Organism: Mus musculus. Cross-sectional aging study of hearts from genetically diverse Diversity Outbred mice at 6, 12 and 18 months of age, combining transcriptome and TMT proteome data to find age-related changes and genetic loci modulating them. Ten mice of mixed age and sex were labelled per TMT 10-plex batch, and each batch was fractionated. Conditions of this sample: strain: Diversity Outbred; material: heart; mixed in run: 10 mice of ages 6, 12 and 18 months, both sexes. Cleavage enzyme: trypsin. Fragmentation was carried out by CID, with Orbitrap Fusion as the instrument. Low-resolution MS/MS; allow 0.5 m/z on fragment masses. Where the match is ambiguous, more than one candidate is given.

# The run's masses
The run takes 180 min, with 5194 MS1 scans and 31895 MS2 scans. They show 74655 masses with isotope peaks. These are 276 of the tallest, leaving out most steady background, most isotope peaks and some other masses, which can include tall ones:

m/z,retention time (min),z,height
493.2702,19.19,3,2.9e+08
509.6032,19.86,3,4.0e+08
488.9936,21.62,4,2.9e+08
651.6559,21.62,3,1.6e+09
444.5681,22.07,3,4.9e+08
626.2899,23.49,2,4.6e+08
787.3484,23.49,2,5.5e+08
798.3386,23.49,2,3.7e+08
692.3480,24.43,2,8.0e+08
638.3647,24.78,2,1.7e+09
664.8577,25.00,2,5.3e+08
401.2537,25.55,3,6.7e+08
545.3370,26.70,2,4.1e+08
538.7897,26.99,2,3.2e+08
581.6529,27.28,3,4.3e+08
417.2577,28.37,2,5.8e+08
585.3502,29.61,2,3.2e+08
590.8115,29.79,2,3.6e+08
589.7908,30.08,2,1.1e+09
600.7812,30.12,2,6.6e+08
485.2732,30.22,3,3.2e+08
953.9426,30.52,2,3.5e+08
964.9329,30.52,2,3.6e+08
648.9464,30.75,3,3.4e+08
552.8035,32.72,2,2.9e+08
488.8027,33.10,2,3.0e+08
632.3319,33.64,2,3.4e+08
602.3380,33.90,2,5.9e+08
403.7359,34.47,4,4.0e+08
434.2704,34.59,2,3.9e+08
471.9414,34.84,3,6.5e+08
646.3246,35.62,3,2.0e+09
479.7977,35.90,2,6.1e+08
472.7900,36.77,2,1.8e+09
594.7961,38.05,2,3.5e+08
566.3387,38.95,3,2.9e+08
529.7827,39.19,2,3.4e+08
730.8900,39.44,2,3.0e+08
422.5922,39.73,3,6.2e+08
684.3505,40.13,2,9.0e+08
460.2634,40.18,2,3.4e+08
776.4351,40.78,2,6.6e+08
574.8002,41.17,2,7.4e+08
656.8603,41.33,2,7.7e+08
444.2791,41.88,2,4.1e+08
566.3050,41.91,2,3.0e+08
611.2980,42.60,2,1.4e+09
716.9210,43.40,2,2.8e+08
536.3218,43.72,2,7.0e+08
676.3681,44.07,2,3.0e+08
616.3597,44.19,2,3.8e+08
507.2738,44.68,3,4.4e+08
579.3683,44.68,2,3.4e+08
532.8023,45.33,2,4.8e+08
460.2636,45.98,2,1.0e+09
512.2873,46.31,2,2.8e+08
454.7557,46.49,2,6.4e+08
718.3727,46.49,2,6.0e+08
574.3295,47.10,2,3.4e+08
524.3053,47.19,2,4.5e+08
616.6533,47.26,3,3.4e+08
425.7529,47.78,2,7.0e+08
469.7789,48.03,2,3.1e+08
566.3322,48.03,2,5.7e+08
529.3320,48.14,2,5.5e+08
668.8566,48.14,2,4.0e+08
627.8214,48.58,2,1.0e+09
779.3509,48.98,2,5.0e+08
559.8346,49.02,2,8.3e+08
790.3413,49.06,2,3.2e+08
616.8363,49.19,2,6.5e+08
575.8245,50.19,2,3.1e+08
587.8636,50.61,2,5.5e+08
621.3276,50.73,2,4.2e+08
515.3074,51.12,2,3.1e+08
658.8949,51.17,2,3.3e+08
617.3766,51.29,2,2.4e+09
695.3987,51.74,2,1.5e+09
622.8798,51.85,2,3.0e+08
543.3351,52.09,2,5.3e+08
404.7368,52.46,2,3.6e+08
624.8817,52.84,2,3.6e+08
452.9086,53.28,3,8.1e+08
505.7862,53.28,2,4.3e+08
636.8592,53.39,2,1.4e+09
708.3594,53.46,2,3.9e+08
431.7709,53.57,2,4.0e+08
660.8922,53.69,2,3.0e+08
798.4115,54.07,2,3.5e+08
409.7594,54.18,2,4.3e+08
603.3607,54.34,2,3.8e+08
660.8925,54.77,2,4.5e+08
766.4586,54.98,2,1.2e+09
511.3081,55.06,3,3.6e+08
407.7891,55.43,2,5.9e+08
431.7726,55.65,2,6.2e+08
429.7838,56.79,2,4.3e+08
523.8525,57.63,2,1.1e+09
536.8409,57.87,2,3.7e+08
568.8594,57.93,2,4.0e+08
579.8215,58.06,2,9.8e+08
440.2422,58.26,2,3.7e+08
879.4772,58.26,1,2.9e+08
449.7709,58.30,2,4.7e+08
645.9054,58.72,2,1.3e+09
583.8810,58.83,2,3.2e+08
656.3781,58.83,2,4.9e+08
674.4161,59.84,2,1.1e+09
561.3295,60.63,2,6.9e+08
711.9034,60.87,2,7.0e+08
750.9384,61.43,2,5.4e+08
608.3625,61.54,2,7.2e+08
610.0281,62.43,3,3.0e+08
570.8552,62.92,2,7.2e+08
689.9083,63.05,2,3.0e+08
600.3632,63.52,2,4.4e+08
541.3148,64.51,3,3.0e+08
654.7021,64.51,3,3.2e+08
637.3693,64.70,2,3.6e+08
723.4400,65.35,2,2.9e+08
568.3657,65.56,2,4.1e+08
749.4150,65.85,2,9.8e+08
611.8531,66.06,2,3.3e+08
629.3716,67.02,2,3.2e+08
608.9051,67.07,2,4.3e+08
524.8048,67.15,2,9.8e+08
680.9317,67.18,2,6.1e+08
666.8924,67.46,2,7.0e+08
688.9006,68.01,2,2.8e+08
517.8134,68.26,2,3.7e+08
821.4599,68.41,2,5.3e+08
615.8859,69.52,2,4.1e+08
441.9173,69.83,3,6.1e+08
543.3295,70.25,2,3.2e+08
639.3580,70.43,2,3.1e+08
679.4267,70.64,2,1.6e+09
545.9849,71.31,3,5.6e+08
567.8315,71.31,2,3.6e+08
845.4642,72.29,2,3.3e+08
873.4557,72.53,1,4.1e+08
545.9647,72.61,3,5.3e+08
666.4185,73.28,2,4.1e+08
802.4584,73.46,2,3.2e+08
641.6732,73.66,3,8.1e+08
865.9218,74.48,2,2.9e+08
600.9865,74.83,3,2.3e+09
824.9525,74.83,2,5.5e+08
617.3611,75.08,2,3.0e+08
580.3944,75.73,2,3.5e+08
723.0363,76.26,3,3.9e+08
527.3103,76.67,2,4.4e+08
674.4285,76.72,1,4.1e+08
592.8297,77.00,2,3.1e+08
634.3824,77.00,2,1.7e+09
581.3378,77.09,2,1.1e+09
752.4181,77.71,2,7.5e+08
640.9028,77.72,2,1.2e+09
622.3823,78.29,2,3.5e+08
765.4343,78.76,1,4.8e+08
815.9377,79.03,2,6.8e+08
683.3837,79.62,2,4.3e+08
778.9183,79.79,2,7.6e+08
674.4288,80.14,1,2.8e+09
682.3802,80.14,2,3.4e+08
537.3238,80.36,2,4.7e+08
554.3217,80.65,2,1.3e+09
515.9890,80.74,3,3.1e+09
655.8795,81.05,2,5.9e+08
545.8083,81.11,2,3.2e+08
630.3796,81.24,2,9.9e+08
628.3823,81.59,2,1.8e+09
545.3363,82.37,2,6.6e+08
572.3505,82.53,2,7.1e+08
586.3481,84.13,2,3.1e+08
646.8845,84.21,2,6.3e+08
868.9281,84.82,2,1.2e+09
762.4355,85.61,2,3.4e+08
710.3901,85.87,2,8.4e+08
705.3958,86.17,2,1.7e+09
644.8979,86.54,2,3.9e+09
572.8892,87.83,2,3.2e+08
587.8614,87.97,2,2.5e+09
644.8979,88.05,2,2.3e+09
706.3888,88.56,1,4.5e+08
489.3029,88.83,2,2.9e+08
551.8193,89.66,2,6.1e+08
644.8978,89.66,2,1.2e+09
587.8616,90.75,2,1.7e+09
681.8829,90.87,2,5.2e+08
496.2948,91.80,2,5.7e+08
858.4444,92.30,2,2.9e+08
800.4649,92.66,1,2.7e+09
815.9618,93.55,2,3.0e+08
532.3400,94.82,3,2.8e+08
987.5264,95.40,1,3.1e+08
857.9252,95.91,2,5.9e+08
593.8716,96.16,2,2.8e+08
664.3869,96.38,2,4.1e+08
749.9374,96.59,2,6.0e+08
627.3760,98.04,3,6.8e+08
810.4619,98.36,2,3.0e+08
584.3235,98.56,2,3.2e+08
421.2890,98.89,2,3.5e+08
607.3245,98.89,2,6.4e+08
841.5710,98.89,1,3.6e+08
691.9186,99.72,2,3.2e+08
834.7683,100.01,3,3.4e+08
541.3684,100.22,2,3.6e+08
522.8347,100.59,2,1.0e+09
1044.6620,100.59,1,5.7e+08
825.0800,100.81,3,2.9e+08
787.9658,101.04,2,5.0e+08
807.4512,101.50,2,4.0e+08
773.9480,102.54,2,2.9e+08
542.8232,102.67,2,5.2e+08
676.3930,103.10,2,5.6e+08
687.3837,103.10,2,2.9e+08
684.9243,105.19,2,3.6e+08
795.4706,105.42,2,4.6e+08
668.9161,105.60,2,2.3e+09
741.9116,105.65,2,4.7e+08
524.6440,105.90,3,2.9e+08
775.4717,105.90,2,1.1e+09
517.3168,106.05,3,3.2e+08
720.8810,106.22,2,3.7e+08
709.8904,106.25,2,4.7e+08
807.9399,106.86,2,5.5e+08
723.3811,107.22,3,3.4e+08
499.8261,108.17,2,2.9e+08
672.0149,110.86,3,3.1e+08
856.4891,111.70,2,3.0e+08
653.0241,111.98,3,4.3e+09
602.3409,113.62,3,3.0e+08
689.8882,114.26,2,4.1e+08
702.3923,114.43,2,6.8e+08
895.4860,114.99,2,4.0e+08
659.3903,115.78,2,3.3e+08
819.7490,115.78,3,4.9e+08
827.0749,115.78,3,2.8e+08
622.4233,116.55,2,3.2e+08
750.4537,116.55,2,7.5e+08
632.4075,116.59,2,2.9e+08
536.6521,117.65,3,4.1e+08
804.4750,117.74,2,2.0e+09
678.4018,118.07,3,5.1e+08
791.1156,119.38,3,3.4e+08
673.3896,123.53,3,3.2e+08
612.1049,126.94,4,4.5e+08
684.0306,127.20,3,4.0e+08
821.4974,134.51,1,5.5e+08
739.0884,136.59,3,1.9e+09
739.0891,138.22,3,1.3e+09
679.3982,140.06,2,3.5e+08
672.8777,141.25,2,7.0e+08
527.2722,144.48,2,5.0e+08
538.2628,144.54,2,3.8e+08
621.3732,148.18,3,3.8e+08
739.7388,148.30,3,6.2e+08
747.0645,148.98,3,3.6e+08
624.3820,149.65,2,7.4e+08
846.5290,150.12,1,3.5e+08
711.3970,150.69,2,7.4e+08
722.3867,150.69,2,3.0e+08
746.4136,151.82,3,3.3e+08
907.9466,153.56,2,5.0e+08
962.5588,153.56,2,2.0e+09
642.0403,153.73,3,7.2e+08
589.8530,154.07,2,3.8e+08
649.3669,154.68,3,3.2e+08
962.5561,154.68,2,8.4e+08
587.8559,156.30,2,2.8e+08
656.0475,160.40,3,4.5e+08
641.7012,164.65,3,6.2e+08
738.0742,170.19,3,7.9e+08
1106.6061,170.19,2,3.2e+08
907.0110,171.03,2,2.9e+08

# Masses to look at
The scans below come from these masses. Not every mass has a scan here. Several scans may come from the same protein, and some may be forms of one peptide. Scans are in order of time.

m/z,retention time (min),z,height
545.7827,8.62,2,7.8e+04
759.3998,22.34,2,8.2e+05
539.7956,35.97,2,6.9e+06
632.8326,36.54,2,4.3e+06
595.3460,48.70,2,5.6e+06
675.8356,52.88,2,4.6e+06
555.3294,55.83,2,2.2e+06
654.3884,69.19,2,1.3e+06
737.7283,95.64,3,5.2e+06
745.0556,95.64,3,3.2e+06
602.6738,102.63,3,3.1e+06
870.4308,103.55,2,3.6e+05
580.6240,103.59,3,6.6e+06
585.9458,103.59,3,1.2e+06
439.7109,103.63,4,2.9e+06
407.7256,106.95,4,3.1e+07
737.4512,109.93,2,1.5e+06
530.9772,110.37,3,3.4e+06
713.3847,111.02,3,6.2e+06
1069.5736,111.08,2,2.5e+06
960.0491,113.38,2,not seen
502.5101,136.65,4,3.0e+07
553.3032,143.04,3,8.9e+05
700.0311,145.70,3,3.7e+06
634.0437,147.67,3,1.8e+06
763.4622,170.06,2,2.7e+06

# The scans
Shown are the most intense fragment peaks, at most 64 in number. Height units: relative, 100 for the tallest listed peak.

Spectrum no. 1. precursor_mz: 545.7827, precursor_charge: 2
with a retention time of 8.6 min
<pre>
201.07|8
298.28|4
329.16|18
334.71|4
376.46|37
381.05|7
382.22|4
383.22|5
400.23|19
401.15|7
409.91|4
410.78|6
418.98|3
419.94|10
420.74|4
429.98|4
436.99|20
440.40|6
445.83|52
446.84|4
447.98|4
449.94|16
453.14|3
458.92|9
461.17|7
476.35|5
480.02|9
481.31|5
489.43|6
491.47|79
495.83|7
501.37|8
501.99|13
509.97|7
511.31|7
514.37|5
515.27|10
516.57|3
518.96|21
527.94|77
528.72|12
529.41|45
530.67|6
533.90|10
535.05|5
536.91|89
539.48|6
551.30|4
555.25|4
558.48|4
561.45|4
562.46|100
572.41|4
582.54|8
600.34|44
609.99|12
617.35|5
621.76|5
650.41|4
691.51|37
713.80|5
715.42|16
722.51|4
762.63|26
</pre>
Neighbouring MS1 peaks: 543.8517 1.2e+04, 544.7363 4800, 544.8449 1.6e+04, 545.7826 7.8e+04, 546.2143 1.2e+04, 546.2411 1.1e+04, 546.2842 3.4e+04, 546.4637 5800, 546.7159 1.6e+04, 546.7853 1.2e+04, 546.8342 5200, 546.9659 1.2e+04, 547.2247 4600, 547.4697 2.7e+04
Best candidate: AEQAEADK[+229.1629]
Confidence: confident
From: Tropomyosin alpha-1 chain (Tpm1, P58771) (or a close relative)
Marked peaks: 376.46 is y1 | 491.47 is y2 | 562.46 is y3 | 691.51 is y4 | 762.63 is y5 | 445.83 is y6^2 | 201.07 is b2 | 329.16 is b3 | 400.23 is b4 | 529.41 is b5 | 600.34 is b6 | 715.42 is b7 | 436.99 is y6-18^2 | 383.22 is b4-17 | 511.31 is b5-18 | 501.37 is a5 or y7-18^2 | 536.91 is precursor-18^2 | 401.15 is b4 iso1

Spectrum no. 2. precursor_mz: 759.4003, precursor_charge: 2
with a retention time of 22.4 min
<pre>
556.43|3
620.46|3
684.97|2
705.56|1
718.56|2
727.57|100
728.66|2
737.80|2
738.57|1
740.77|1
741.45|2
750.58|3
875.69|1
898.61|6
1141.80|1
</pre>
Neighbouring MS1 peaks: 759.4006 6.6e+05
Best candidate: [+229.1629]-M[+15.9949]QDAAIQATPAR
Confidence: probable
From: Cordon-bleu protein-like 1 (Cobll1, Q3UMF0)
Marked peaks: 898.61 is y9 | 620.46 is b3 | 875.69 is b6 | 750.58 is precursor-18^2

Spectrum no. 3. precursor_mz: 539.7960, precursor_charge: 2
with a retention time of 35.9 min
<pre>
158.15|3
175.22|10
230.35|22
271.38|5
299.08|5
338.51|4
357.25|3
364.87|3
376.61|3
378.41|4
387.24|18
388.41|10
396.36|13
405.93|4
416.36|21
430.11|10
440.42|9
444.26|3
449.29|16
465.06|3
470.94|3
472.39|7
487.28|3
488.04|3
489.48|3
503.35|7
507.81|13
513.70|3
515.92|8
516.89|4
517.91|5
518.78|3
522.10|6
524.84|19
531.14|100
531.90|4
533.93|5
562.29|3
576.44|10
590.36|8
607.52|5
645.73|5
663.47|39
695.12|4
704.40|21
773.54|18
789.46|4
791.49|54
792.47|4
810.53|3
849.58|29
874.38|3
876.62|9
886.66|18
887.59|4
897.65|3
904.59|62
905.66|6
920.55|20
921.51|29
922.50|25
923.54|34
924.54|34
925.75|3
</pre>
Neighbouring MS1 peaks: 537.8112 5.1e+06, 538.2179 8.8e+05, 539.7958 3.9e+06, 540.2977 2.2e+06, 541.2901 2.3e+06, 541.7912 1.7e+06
Best candidate: [+229.1629]-WSSNSLR
Confidence: confident
From: Myc target protein 1 (Myct1, Q8R411)
Marked peaks: 175.22 is y1 | 489.48 is y4 | 576.44 is y5 | 663.47 is y6 | 416.36 is b1 | 503.35 is b2 | 590.36 is b3 | 704.40 is b4 | 791.49 is b5 | 904.59 is b6 | 158.15 is y1-17 | 357.25 is y3-18 | 472.39 is y4-17 | 773.54 is b5-18 | 876.62 is a6 | 531.14 is precursor-18^2 | 792.47 is b5 iso1 | 905.66 is b6 iso1

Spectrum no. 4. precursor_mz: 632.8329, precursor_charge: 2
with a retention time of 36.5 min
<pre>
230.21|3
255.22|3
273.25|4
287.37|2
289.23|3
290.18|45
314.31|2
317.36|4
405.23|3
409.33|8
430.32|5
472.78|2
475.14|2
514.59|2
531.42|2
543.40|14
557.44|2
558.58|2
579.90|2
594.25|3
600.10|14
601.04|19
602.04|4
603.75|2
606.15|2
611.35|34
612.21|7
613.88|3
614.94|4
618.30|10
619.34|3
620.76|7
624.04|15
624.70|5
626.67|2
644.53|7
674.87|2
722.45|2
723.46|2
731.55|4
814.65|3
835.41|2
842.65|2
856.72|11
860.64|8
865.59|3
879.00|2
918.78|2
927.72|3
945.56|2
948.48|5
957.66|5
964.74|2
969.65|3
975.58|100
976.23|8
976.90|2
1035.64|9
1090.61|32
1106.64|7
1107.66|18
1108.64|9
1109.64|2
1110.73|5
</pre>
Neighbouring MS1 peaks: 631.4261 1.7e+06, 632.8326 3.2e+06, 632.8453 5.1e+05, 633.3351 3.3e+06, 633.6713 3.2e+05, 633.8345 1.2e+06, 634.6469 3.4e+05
Best candidate: [+229.1629]-SLLTSEDDR
Confidence: confident
From: Supervillin (Svil, Q8K4L3)
Marked peaks: 290.18 is y2 | 405.23 is y3 | 722.45 is y6 | 835.41 is y7 | 948.48 is y8 | 317.36 is b1 | 430.32 is b2 | 543.40 is b3 | 644.53 is b4 | 731.55 is b5 | 860.64 is b6 | 975.58 is b7 | 1090.61 is b8 | 273.25 is y2-17 | 409.33 is y7-18^2 | 842.65 is b6-18 | 957.66 is b7-18 | 289.23 is a1 | 624.04 is precursor-18^2

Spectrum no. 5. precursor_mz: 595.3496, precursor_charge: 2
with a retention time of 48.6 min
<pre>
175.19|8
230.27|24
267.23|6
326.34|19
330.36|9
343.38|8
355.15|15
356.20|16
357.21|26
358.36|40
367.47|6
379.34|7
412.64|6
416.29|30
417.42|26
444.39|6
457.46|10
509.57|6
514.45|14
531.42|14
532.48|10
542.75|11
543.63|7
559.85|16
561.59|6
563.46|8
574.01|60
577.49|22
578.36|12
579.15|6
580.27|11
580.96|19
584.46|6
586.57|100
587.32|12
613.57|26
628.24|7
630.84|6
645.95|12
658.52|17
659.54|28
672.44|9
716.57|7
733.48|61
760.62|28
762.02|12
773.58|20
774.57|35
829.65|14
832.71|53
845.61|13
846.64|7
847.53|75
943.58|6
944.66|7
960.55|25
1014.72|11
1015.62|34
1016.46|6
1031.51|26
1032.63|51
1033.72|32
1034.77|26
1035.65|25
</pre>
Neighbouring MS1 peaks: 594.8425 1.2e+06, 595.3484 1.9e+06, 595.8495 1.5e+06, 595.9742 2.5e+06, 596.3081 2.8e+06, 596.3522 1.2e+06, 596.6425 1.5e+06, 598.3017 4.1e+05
Best candidate: [+229.1629]-QVGVFSPAR
Confidence: confident
From: [F-actin]-monooxygenase MICAL3 (Mical3, Q8CJ19)
Marked peaks: 175.19 is y1 | 343.38 is y3 | 577.49 is y5 | 733.48 is y7 | 367.47 is y7^2 | 832.71 is y8 | 358.36 is b1 | 457.46 is b2 | 514.45 is b3 | 613.57 is b4 | 760.62 is b5 | 847.53 is b6 | 944.66 is b7 | 1015.62 is b8 | 326.34 is y3-17 | 658.52 is y6-18 | 659.54 is y6-17 | 716.57 is y7-17 | 829.65 is b6-18 | 330.36 is a1 | 586.57 is precursor-18^2 | 1016.46 is b8 iso1

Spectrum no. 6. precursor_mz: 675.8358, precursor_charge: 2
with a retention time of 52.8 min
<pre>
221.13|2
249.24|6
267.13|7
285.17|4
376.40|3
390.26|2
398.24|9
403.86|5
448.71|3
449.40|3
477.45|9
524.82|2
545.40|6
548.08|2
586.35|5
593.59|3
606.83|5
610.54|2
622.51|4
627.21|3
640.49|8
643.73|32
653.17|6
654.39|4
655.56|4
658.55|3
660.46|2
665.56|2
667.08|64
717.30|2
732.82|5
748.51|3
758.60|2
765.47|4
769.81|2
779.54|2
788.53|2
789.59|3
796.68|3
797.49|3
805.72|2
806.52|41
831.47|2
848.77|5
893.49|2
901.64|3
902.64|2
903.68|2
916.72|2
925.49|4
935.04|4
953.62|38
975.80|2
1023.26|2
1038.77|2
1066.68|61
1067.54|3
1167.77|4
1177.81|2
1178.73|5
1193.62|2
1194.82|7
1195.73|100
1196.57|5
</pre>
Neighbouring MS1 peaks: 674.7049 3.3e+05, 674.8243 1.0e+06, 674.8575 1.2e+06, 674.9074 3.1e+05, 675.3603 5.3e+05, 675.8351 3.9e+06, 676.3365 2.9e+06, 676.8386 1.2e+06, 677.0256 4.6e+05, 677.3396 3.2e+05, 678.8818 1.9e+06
Best candidate: [+229.1629]-NNGAGYFLEH
Confidence: confident
From: Cytochrome b-c1 complex subunit 1, mitochondrial (Uqcrc1, Q9CZ13)
Marked peaks: 285.17 is y2 | 398.24 is y3 | 545.40 is y4 | 765.47 is y6 | 893.49 is y8 | 586.35 is b4 | 806.52 is b6 | 953.62 is b7 | 477.45 is b7^2 | 1066.68 is b8 | 1195.73 is b9 | 267.13 is y2-18 | 788.53 is b6-18 | 1178.73 is b9-17 | 667.08 is precursor-18^2 | 1067.54 is b8 iso1 | 1196.57 is b9 iso1

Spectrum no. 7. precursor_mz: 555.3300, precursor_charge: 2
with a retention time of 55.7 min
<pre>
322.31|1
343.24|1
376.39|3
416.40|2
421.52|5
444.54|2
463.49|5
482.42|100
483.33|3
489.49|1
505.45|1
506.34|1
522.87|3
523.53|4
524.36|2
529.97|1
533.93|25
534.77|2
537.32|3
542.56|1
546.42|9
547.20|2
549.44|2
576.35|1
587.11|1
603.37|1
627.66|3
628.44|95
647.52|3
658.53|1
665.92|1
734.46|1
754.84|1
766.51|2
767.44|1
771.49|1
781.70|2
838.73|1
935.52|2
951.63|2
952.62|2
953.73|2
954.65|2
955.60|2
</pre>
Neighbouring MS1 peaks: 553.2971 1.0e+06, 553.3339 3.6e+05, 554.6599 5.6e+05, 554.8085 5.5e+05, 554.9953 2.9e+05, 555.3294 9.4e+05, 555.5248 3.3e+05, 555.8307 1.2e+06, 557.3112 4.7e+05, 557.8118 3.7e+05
Best candidate: [+229.1629]-SVPDPLPR
Confidence: likely
From: Cordon-bleu protein-like 1 (Cobll1, Q3UMF0), if the peptide is right
Marked peaks: 482.42 is y4 | 628.44 is b4 | 935.52 is b7 | 546.42 is precursor-18^2 | 483.33 is y4 iso1

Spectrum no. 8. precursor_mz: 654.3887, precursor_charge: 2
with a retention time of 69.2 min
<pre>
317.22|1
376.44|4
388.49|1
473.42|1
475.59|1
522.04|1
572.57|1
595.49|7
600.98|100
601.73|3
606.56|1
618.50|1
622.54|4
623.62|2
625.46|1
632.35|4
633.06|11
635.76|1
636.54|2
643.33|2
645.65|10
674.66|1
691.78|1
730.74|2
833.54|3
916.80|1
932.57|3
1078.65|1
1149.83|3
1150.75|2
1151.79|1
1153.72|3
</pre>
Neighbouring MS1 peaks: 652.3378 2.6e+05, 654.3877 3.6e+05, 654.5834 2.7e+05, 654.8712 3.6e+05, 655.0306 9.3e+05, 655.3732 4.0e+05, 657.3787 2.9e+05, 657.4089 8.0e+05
Best candidate: unknown

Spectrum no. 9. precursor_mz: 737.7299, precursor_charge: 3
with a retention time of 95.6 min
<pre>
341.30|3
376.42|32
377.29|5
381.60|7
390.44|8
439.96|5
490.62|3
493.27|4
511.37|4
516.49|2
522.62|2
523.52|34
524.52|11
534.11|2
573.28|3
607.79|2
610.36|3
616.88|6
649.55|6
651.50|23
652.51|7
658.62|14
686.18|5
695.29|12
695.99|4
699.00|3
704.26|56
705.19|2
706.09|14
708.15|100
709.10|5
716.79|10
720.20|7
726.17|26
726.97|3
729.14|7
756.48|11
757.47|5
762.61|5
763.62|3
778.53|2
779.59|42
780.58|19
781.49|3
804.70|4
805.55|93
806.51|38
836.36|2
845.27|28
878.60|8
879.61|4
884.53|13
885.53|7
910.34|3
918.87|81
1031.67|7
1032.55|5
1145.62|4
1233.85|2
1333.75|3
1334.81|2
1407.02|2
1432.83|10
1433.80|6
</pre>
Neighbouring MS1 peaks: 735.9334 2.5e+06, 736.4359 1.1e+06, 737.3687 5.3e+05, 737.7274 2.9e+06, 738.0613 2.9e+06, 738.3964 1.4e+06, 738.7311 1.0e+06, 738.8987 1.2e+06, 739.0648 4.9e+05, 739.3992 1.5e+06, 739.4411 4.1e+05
Best candidate: [+229.1629]-EEFAVPENSTVQQFK[+229.1629]
Confidence: confident
From: Ubiquilin-2 (Ubqln2, Q9QZM0)
Marked peaks: 376.42 is y1 | 523.52 is y2 | 651.50 is y3 | 779.59 is y4 | 390.44 is y4^2 | 878.60 is y5 | 439.96 is y5^2 | 704.26 is y10^2 | 805.55 is b5 | 1031.67 is b7 | 1145.62 is b8 | 616.88 is b9^2 | 1333.75 is b10 | 1432.83 is b11 | 716.79 is b11^2 | 845.27 is b13^2 | 918.87 is b14^2 | 762.61 is y4-17 | 884.53 is b6-18 | 658.62 is b10-18^2 | 708.15 is b11-18^2 | 695.29 is y10-18^2 or y10-17^2 | 377.29 is y1 iso1 | 524.52 is y2 iso1 | 652.51 is y3 iso1 | 780.58 is y4 iso1 | 806.51 is b5 iso1 | 879.61 is y5 iso1 | 885.53 is b6-18 iso1 | 1032.55 is b7 iso1 | 1334.81 is b10 iso1 | 1433.80 is b11 iso1

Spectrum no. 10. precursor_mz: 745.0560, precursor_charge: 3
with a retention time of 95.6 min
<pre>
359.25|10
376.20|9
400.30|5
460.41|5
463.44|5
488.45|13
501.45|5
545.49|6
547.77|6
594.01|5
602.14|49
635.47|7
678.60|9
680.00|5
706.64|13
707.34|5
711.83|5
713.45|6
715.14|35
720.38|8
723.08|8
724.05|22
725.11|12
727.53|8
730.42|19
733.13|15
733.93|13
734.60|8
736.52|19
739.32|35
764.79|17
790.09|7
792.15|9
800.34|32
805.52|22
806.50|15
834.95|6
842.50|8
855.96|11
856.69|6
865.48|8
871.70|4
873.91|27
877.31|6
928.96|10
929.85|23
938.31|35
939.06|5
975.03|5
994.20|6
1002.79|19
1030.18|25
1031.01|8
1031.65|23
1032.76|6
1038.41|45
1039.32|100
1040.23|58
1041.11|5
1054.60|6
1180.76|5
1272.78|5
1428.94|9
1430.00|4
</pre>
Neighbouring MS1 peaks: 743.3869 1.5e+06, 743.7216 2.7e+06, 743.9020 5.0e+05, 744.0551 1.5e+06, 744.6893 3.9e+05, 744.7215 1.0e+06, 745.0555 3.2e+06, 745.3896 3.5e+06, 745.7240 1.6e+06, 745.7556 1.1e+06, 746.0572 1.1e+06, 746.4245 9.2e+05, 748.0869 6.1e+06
Best candidate: no confident match

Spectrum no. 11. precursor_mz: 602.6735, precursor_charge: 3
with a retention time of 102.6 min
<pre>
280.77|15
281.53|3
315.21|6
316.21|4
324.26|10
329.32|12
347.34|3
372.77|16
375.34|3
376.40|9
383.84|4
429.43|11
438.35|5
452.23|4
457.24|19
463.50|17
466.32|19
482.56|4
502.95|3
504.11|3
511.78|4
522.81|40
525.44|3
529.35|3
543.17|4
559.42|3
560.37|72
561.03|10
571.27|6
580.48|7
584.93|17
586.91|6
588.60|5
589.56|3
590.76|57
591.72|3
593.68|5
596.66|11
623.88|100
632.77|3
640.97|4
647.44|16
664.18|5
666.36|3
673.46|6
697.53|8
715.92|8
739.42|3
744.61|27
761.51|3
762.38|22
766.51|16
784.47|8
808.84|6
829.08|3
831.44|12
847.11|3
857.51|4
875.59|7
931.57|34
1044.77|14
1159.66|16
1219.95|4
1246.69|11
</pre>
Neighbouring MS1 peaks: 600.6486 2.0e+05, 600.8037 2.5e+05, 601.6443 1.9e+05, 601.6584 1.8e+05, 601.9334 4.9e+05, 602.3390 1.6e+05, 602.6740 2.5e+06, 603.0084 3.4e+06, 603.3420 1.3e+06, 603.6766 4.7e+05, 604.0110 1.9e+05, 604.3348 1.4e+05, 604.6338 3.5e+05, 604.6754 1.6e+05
Best candidate: [+229.1629]-VPVGDSFLDSPSK[+229.1629]
Confidence: confident
From: Supervillin (Svil, Q8K4L3)
Marked peaks: 376.40 is y1 | 463.50 is y2 | 560.37 is y3 | 280.77 is y3^2 | 647.44 is y4 | 324.26 is y4^2 | 762.38 is y5 | 875.59 is y6 | 438.35 is y6^2 | 511.78 is y7^2 | 739.42 is y12^2 | 329.32 is b1 | 525.44 is b3 | 697.53 is b5 | 784.47 is b6 | 931.57 is b7 | 466.32 is b7^2 | 1044.77 is b8 | 522.81 is b8^2 | 1159.66 is b9 | 580.48 is b9^2 | 1246.69 is b10 | 623.88 is b10^2 | 715.92 is b12^2 | 857.51 is y6-18 | 429.43 is y6-18^2 | 766.51 is b6-18 | 383.84 is b6-18^2 | 457.24 is b7-18^2 | 596.66 is precursor-18^3

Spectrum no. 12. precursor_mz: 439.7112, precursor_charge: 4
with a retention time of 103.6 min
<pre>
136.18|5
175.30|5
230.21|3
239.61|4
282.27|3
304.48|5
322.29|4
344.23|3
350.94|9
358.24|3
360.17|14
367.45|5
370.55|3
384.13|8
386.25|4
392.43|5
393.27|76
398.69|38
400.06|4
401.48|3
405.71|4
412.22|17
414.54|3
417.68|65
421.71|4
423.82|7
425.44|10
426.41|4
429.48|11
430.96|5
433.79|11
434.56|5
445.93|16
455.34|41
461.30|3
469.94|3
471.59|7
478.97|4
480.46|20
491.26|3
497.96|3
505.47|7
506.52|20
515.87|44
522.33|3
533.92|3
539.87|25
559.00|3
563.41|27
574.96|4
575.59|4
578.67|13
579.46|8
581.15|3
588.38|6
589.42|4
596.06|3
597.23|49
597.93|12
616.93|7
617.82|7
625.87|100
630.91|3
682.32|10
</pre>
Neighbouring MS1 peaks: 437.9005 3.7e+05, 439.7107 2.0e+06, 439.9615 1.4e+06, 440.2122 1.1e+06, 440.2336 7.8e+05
Best candidate: [+229.1629]-YLGYANEVGEAFR with a calcium ion in place of two protons (+37.947 Da) (unlocalised)
Confidence: probable
From: Mitochondrial fission process protein 1 (Mtfp1, Q9CRB8)
Marked peaks: 322.29 is y2 | 522.33 is y4 | 480.46 is y8^2 | 515.87 is y9^2 | 597.23 is y10^2 | 625.87 is y11^2 | 506.52 is b2 | 563.41 is b3 | 539.87 is b7^2 | 393.27 is y3 or b1 | 682.32 is y12^2 or b10^2 | 136.18 is imm. Y

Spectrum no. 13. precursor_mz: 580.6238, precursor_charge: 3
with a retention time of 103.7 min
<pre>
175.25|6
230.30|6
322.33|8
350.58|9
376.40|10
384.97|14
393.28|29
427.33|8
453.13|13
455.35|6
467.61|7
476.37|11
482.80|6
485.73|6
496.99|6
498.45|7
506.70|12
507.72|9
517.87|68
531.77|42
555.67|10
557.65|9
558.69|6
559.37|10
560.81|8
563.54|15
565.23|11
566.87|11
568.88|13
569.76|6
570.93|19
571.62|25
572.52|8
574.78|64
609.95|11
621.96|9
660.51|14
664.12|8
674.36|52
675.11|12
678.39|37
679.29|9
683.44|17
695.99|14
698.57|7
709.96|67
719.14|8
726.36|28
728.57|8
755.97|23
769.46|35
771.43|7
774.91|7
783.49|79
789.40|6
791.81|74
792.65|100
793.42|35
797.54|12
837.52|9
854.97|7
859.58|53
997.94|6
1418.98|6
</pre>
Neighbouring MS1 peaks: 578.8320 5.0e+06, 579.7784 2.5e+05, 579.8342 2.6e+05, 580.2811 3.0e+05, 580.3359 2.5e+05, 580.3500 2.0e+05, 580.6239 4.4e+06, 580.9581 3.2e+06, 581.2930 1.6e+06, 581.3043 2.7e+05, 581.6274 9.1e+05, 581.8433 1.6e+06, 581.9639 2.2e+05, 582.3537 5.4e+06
Best candidate: [+229.1629]-YLGYANEVGEAFR, carrying a sodium ion in place of a proton (+21.982 Da) at an undetermined site
Confidence: probable
From: Mitochondrial fission process protein 1 (Mtfp1, Q9CRB8)
Marked peaks: 175.25 is y1 | 322.33 is y2 | 678.39 is y6 | 726.36 is b4 | 797.54 is b5 | 531.77 is b7^2 | 609.95 is b9^2 | 709.96 is b11^2 | 783.49 is b12^2 | 769.46 is a5 | 393.28 is y3 or b1 | 674.36 is y12^2 or b10^2 | 574.78 is precursor-18^3 | 679.29 is y6 iso1

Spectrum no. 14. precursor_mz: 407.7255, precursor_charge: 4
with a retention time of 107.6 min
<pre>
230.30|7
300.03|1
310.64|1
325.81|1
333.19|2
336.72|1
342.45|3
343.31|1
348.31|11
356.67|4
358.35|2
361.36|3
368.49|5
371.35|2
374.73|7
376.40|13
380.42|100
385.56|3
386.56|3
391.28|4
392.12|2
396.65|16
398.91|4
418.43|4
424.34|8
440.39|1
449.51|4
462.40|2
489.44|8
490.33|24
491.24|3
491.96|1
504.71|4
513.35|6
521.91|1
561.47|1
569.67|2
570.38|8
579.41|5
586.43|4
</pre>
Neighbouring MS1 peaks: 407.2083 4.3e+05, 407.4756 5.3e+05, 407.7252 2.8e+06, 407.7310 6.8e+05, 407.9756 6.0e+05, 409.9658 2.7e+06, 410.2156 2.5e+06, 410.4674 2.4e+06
Best candidate: [+229.1629]-MEIQEIQLK[+229.1629] with a calcium ion in place of two protons (+37.947 Da); the site is not settled
Confidence: possible
Next best: [+229.1629]-MELQEIQLK[+229.1629] with a calcium ion in place of two protons (+37.947 Da); the site is not settled [unlikely]
I/L variants: identical fragment masses.
From: Tropomyosin alpha-1 chain (Tpm1, P58771) (or a close relative)
Marked peaks (first sequence): 376.40 is y1 | 489.44 is y2 | 513.35 is y6^2 | 361.36 is b1 | 490.33 is b2 | 491.24 is b2 iso1

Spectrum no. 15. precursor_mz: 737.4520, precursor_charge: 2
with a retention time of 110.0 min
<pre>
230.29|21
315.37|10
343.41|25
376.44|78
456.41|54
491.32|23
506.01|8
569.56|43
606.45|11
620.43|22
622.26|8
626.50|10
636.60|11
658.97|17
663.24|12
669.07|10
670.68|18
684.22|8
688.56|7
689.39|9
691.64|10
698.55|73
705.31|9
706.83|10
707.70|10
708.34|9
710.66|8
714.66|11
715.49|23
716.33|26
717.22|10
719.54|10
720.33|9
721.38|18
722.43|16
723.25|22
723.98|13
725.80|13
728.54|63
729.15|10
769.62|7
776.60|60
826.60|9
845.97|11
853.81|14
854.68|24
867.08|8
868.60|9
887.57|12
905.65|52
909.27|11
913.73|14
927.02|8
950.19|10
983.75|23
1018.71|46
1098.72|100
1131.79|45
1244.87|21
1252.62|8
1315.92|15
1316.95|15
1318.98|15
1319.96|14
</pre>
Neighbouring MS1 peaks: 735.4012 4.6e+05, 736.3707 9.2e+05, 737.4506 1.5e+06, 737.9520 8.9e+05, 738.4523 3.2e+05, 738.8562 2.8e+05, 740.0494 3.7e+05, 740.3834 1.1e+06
Best candidate: [+229.1629]-LLLEGVEN[+0.9840]K[+229.1629]
Confidence: confident
From: Long-chain-fatty-acid--CoA ligase 1 (Acsl1, P41216)
Marked peaks: 376.44 is y1 | 491.32 is y2 | 620.43 is y3 | 719.54 is y4 | 776.60 is y5 | 905.65 is y6 | 1018.71 is y7 | 1131.79 is y8 | 343.41 is b1 | 456.41 is b2 | 569.56 is b3 | 698.55 is b4 | 854.68 is b6 | 983.75 is b7 | 1098.72 is b8 | 887.57 is y6-18 | 315.37 is a1 | 728.54 is precursor-18^2

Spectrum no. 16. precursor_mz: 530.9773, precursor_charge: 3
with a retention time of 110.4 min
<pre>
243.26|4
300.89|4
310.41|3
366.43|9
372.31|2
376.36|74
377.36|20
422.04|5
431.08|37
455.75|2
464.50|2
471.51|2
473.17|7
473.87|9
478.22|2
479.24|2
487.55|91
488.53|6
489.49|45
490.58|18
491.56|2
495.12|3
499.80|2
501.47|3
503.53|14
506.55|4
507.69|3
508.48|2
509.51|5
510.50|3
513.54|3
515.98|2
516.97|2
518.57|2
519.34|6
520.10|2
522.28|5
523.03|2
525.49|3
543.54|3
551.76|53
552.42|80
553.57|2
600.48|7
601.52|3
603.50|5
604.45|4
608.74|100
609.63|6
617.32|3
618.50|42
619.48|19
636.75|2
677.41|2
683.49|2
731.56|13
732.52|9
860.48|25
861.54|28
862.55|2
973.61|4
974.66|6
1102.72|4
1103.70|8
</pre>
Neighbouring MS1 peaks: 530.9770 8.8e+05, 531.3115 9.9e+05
Best candidate: [+229.1629]-MEIQEIQ[+0.9840]LK[+229.1629]
Confidence: possible
Next best: [+229.1629]-MELQEIQ[+0.9840]LK[+229.1629] [unlikely]; [+229.1629]-MELQ[+0.9840]EIQLK[+229.1629] [unlikely]
From: Tropomyosin alpha-1 chain (Tpm1, P58771) (or a close relative)
Marked peaks (first sequence): 376.36 is y1 | 489.49 is y2 | 618.50 is y3 | 495.12 is y6^2 | 603.50 is b3 | 860.48 is b5 | 973.61 is b6 | 487.55 is b6^2 | 1102.72 is b7 | 608.74 is b8^2 | 600.48 is y3-18 | 366.43 is b4^2 or y4^2 | 431.08 is y5^2 or b5^2 | 551.76 is y7^2 or b7^2 | 731.56 is y4 or b4 | 377.36 is y1 iso1 | 490.58 is y2 iso1 | 619.48 is y3 iso1

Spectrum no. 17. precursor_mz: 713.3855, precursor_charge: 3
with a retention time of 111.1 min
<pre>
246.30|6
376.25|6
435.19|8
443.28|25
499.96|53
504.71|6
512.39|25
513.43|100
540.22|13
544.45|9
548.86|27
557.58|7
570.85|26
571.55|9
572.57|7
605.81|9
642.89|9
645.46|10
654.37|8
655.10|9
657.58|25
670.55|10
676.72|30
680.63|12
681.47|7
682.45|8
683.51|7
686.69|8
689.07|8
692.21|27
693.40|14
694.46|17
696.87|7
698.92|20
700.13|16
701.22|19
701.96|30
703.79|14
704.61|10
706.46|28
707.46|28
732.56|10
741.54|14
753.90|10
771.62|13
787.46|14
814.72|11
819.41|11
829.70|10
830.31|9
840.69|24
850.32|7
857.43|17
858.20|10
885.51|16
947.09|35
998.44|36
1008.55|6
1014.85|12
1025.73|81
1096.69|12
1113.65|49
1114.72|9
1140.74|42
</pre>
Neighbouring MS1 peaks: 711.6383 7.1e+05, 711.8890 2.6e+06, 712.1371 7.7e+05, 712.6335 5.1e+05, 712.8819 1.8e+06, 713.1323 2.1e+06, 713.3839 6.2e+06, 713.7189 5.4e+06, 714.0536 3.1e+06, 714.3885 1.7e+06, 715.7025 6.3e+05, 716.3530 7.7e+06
Best candidate: [+229.1629]-ENALNNLDPNIELNVAR
Confidence: confident
From: Dystrobrevin alpha (Dtna, Q9D2N4)
Marked peaks: 246.30 is y2 | 814.72 is y7 | 1025.73 is y9 | 513.43 is y9^2 | 1140.74 is y10 | 570.85 is y10^2 | 741.54 is y13^2 | 544.45 is b3 | 657.58 is b4 | 771.62 is b5 | 885.51 is b6 | 998.44 is b7 | 499.96 is b7^2 | 1113.65 is b8 | 557.58 is b8^2 | 605.81 is b9^2 | 840.69 is b13^2 | 947.09 is b15^2 | 1008.55 is y9-17 | 1114.72 is b8 iso1

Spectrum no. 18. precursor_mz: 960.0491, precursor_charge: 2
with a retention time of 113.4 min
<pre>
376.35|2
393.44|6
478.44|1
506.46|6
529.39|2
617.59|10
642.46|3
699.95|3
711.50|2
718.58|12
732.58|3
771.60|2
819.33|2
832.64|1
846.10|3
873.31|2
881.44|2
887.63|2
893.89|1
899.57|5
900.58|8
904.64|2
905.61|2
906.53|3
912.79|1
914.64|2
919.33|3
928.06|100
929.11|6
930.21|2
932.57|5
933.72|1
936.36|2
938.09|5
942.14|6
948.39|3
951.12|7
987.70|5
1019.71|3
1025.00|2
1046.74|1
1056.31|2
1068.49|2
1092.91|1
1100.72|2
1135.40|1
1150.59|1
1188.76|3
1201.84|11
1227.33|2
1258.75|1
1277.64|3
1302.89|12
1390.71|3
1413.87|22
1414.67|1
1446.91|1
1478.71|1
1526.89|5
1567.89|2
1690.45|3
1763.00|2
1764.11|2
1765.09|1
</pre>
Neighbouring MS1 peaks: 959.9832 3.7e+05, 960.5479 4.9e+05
Best candidate: [+229.1629]-YLPDTLSPADQLK[+229.1629]
Confidence: confident
From: Mitochondrial proton/calcium exchanger protein (Letm1, Q9Z2I0)
Marked peaks: 617.59 is y3 | 732.58 is y4 | 900.58 is y6 | 987.70 is y7 | 1100.72 is y8 | 1201.84 is y9 | 1413.87 is y11 | 393.44 is b1 | 506.46 is b2 | 718.58 is b4 | 932.57 is b6 | 1019.71 is b7 | 1302.89 is b10 | 914.64 is b6-18 | 951.12 is precursor-18^2 | 933.72 is b6 iso1 | 1414.67 is y11 iso1

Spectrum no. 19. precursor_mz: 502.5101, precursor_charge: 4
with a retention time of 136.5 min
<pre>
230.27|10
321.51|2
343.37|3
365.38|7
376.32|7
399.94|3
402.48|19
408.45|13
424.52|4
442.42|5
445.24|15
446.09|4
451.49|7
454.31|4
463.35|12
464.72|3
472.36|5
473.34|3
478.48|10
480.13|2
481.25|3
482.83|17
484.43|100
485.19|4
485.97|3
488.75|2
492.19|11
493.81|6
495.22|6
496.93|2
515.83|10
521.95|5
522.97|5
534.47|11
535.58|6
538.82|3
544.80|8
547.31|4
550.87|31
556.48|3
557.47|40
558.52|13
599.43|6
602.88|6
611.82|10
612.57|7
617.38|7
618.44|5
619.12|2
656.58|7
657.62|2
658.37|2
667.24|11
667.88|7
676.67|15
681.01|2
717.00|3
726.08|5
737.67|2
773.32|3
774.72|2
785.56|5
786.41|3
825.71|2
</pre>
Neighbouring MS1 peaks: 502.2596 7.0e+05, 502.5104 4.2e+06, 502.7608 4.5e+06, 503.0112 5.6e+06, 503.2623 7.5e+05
Best candidate: no peptide assigned

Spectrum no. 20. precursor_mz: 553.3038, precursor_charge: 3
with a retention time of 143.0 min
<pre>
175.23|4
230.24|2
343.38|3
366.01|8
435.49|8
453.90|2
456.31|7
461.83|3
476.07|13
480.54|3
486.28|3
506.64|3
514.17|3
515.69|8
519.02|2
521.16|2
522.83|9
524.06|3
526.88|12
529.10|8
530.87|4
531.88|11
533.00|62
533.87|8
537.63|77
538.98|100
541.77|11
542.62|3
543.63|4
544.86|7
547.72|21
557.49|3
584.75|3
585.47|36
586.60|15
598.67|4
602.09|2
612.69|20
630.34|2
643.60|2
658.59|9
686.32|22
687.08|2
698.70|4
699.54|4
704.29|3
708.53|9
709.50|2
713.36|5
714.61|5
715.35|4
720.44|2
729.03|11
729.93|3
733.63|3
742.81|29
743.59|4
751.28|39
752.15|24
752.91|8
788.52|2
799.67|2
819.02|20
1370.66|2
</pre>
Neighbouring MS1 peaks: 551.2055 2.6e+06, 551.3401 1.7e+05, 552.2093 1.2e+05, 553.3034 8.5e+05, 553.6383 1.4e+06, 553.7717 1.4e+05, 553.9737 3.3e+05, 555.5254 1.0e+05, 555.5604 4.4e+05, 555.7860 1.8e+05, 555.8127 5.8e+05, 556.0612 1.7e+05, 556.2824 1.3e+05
Best candidate: [+229.1629]-LLEITEGSEFLR and a sodium ion in place of a proton (+21.982 Da), position not fixed by the fragments
Confidence: probable
From: Iron-sulfur cluster assembly 2 homolog, mitochondrial (Isca2, Q9DCB8)
Marked peaks: 175.23 is y1 | 435.49 is y3 | 366.01 is y6^2 | 537.63 is y9^2 | 602.09 is y10^2 | 658.59 is y11^2 | 343.38 is b1 | 585.47 is b3 | 698.70 is b4 | 799.67 is b5 | 612.69 is b9^2 | 686.32 is b10^2 | 742.81 is b11^2 | 733.63 is b11-18^2 | 557.49 is a3 | 547.72 is precursor-18^3

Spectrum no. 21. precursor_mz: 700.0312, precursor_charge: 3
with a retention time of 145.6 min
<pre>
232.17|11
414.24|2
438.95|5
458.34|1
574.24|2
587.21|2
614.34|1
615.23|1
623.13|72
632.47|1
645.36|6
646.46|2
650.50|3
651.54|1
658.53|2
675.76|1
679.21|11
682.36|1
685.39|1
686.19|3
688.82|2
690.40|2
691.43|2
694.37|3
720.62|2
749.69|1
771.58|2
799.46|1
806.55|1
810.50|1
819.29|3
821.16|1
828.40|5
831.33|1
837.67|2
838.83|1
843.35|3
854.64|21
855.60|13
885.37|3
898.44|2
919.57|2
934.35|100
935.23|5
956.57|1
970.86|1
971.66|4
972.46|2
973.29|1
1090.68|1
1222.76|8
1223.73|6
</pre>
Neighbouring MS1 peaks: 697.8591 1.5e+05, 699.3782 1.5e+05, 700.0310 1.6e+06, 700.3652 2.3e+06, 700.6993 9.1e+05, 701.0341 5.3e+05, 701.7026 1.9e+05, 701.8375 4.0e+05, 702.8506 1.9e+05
Best candidate: no reliable match

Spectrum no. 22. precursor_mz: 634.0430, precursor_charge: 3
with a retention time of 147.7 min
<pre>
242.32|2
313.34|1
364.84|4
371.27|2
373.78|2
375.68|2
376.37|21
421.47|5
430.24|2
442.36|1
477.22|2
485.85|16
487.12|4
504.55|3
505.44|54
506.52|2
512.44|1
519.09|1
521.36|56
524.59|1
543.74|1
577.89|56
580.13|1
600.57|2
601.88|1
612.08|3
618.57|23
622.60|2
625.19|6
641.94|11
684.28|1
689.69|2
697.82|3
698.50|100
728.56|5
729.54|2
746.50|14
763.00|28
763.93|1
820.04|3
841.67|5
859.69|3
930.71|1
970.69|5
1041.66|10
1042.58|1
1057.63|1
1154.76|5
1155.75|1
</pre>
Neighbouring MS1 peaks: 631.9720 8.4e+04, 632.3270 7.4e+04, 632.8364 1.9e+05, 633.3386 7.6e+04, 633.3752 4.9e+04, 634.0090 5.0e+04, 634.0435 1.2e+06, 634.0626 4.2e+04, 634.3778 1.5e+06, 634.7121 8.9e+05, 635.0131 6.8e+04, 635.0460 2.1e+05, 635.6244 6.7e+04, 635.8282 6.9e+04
Best candidate: [+229.1629]-VAQEALEALQLEK[+229.1629]
Confidence: confident
From: Protein Dok-7 (Dok7, Q18PE0)
Marked peaks: 376.37 is y1 | 505.44 is y2 | 618.57 is y3 | 746.50 is y4 | 859.69 is y5 | 930.71 is y6 | 421.47 is b6^2 | 970.69 is b7 | 485.85 is b7^2 | 1041.66 is b8 | 521.36 is b8^2 | 1154.76 is b9 | 577.89 is b9^2 | 641.94 is b10^2 | 698.50 is b11^2 | 763.00 is b12^2 | 600.57 is y3-18 | 689.69 is b11-18^2 | 506.52 is y2 iso1 | 1042.58 is b8 iso1 | 1155.75 is b9 iso1

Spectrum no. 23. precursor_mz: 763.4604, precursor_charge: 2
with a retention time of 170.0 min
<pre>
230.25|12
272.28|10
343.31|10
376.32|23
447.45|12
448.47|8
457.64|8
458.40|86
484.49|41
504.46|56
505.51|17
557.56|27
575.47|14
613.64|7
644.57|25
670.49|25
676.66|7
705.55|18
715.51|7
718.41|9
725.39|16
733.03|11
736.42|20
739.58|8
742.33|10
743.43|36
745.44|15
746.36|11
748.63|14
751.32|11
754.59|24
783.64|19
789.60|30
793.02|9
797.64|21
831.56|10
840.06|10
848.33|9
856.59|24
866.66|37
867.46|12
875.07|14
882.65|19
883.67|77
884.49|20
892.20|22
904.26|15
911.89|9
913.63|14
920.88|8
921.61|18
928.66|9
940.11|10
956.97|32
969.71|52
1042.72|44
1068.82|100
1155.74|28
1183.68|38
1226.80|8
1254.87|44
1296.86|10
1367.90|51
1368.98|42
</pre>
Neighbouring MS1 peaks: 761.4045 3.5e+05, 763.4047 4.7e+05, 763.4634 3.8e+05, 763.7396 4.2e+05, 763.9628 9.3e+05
Best candidate: [+229.1629]-LDVSVLGELVPR
Confidence: confident
From: Proteasome adapter and scaffold protein ECM29 (Ecpas, Q6PDI5)
Marked peaks: 272.28 is y2 | 484.49 is y4 | 613.64 is y5 | 670.49 is y6 | 783.64 is y7 | 882.65 is y8 | 969.71 is y9 | 1068.82 is y10 | 1183.68 is y11 | 343.31 is b1 | 458.40 is b2 | 557.56 is b3 | 644.57 is b4 | 743.43 is b5 | 856.59 is b6 | 913.63 is b7 | 1042.72 is b8 | 1155.74 is b9 | 1254.87 is b10 | 715.51 is a5 | 1226.80 is a10 | 754.59 is precursor-18^2

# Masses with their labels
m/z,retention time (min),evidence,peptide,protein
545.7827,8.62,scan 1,AEQAEADK[+229.1629],Tpm1 (or a close relative)
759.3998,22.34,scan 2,[+229.1629]-M[+15.9949]QDAAIQATPAR,Cobll1
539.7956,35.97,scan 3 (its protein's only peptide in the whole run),[+229.1629]-WSSNSLR,Myct1 (rests on one peptide)
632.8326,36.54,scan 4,[+229.1629]-SLLTSEDDR,Svil
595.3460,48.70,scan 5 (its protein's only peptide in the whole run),[+229.1629]-QVGVFSPAR,Mical3 (rests on one peptide)
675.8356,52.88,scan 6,[+229.1629]-NNGAGYFLEH,Uqcrc1
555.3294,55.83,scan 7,[+229.1629]-SVPDPLPR (uncertain),"Cobll1, if the peptide is right"
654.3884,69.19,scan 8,unknown,-
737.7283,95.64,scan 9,[+229.1629]-EEFAVPENSTVQQFK[+229.1629],Ubqln2
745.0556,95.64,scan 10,unknown,-
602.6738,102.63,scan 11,[+229.1629]-VPVGDSFLDSPSK[+229.1629],Svil
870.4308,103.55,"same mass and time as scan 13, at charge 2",[+229.1629]-YLGYANEVGEAFR with a sodium ion in place of a proton (+21.982 Da); the site is not settled,Mtfp1
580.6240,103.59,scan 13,[+229.1629]-YLGYANEVGEAFR with a sodium ion in place of a proton (+21.982 Da) (unlocalised),Mtfp1
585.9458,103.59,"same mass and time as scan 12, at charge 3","[+229.1629]-YLGYANEVGEAFR and a calcium ion in place of two protons (+37.947 Da), position not fixed by the fragments",Mtfp1
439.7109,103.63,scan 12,[+229.1629]-YLGYANEVGEAFR with a calcium ion in place of two protons (+37.947 Da); the site is not settled,Mtfp1
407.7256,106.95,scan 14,"[+229.1629]-MEIQEIQLK[+229.1629] and a calcium ion in place of two protons (+37.947 Da), position not fixed by the fragments (I or L uncertain)",Tpm1 (or a close relative)
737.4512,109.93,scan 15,[+229.1629]-LLLEGVEN[+0.9840]K[+229.1629],Acsl1
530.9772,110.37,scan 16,[+229.1629]-MEIQEIQ[+0.9840]LK[+229.1629] (site uncertain),Tpm1 (or a close relative)
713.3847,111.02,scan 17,[+229.1629]-ENALNNLDPNIELNVAR,Dtna
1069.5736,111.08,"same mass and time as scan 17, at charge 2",[+229.1629]-ENALNNLDPNIELNVAR,Dtna
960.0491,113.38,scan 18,[+229.1629]-YLPDTLSPADQLK[+229.1629],Letm1
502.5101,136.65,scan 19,unknown,-
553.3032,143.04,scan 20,"[+229.1629]-LLEITEGSEFLR and a sodium ion in place of a proton (+21.982 Da), position not fixed by the fragments",Isca2
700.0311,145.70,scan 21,unknown,-
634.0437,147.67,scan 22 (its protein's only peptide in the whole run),[+229.1629]-VAQEALEALQLEK[+229.1629],Dok7 (rests on one peptide)
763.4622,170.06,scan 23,[+229.1629]-LDVSVLGELVPR,Ecpas

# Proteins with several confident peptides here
- Scans 1, 14 and 16: 2 peptides of Tropomyosin alpha-1 chain (Tpm1, P58771). These scans cover residues 22-29 and 141-149 of its 284 residues. Each could also come from a close relative.
- Scans 4 and 11: 2 peptides of Supervillin (Svil, Q8K4L3). These scans cover residues 422-430 and 1068-1080 of its 2170 residues.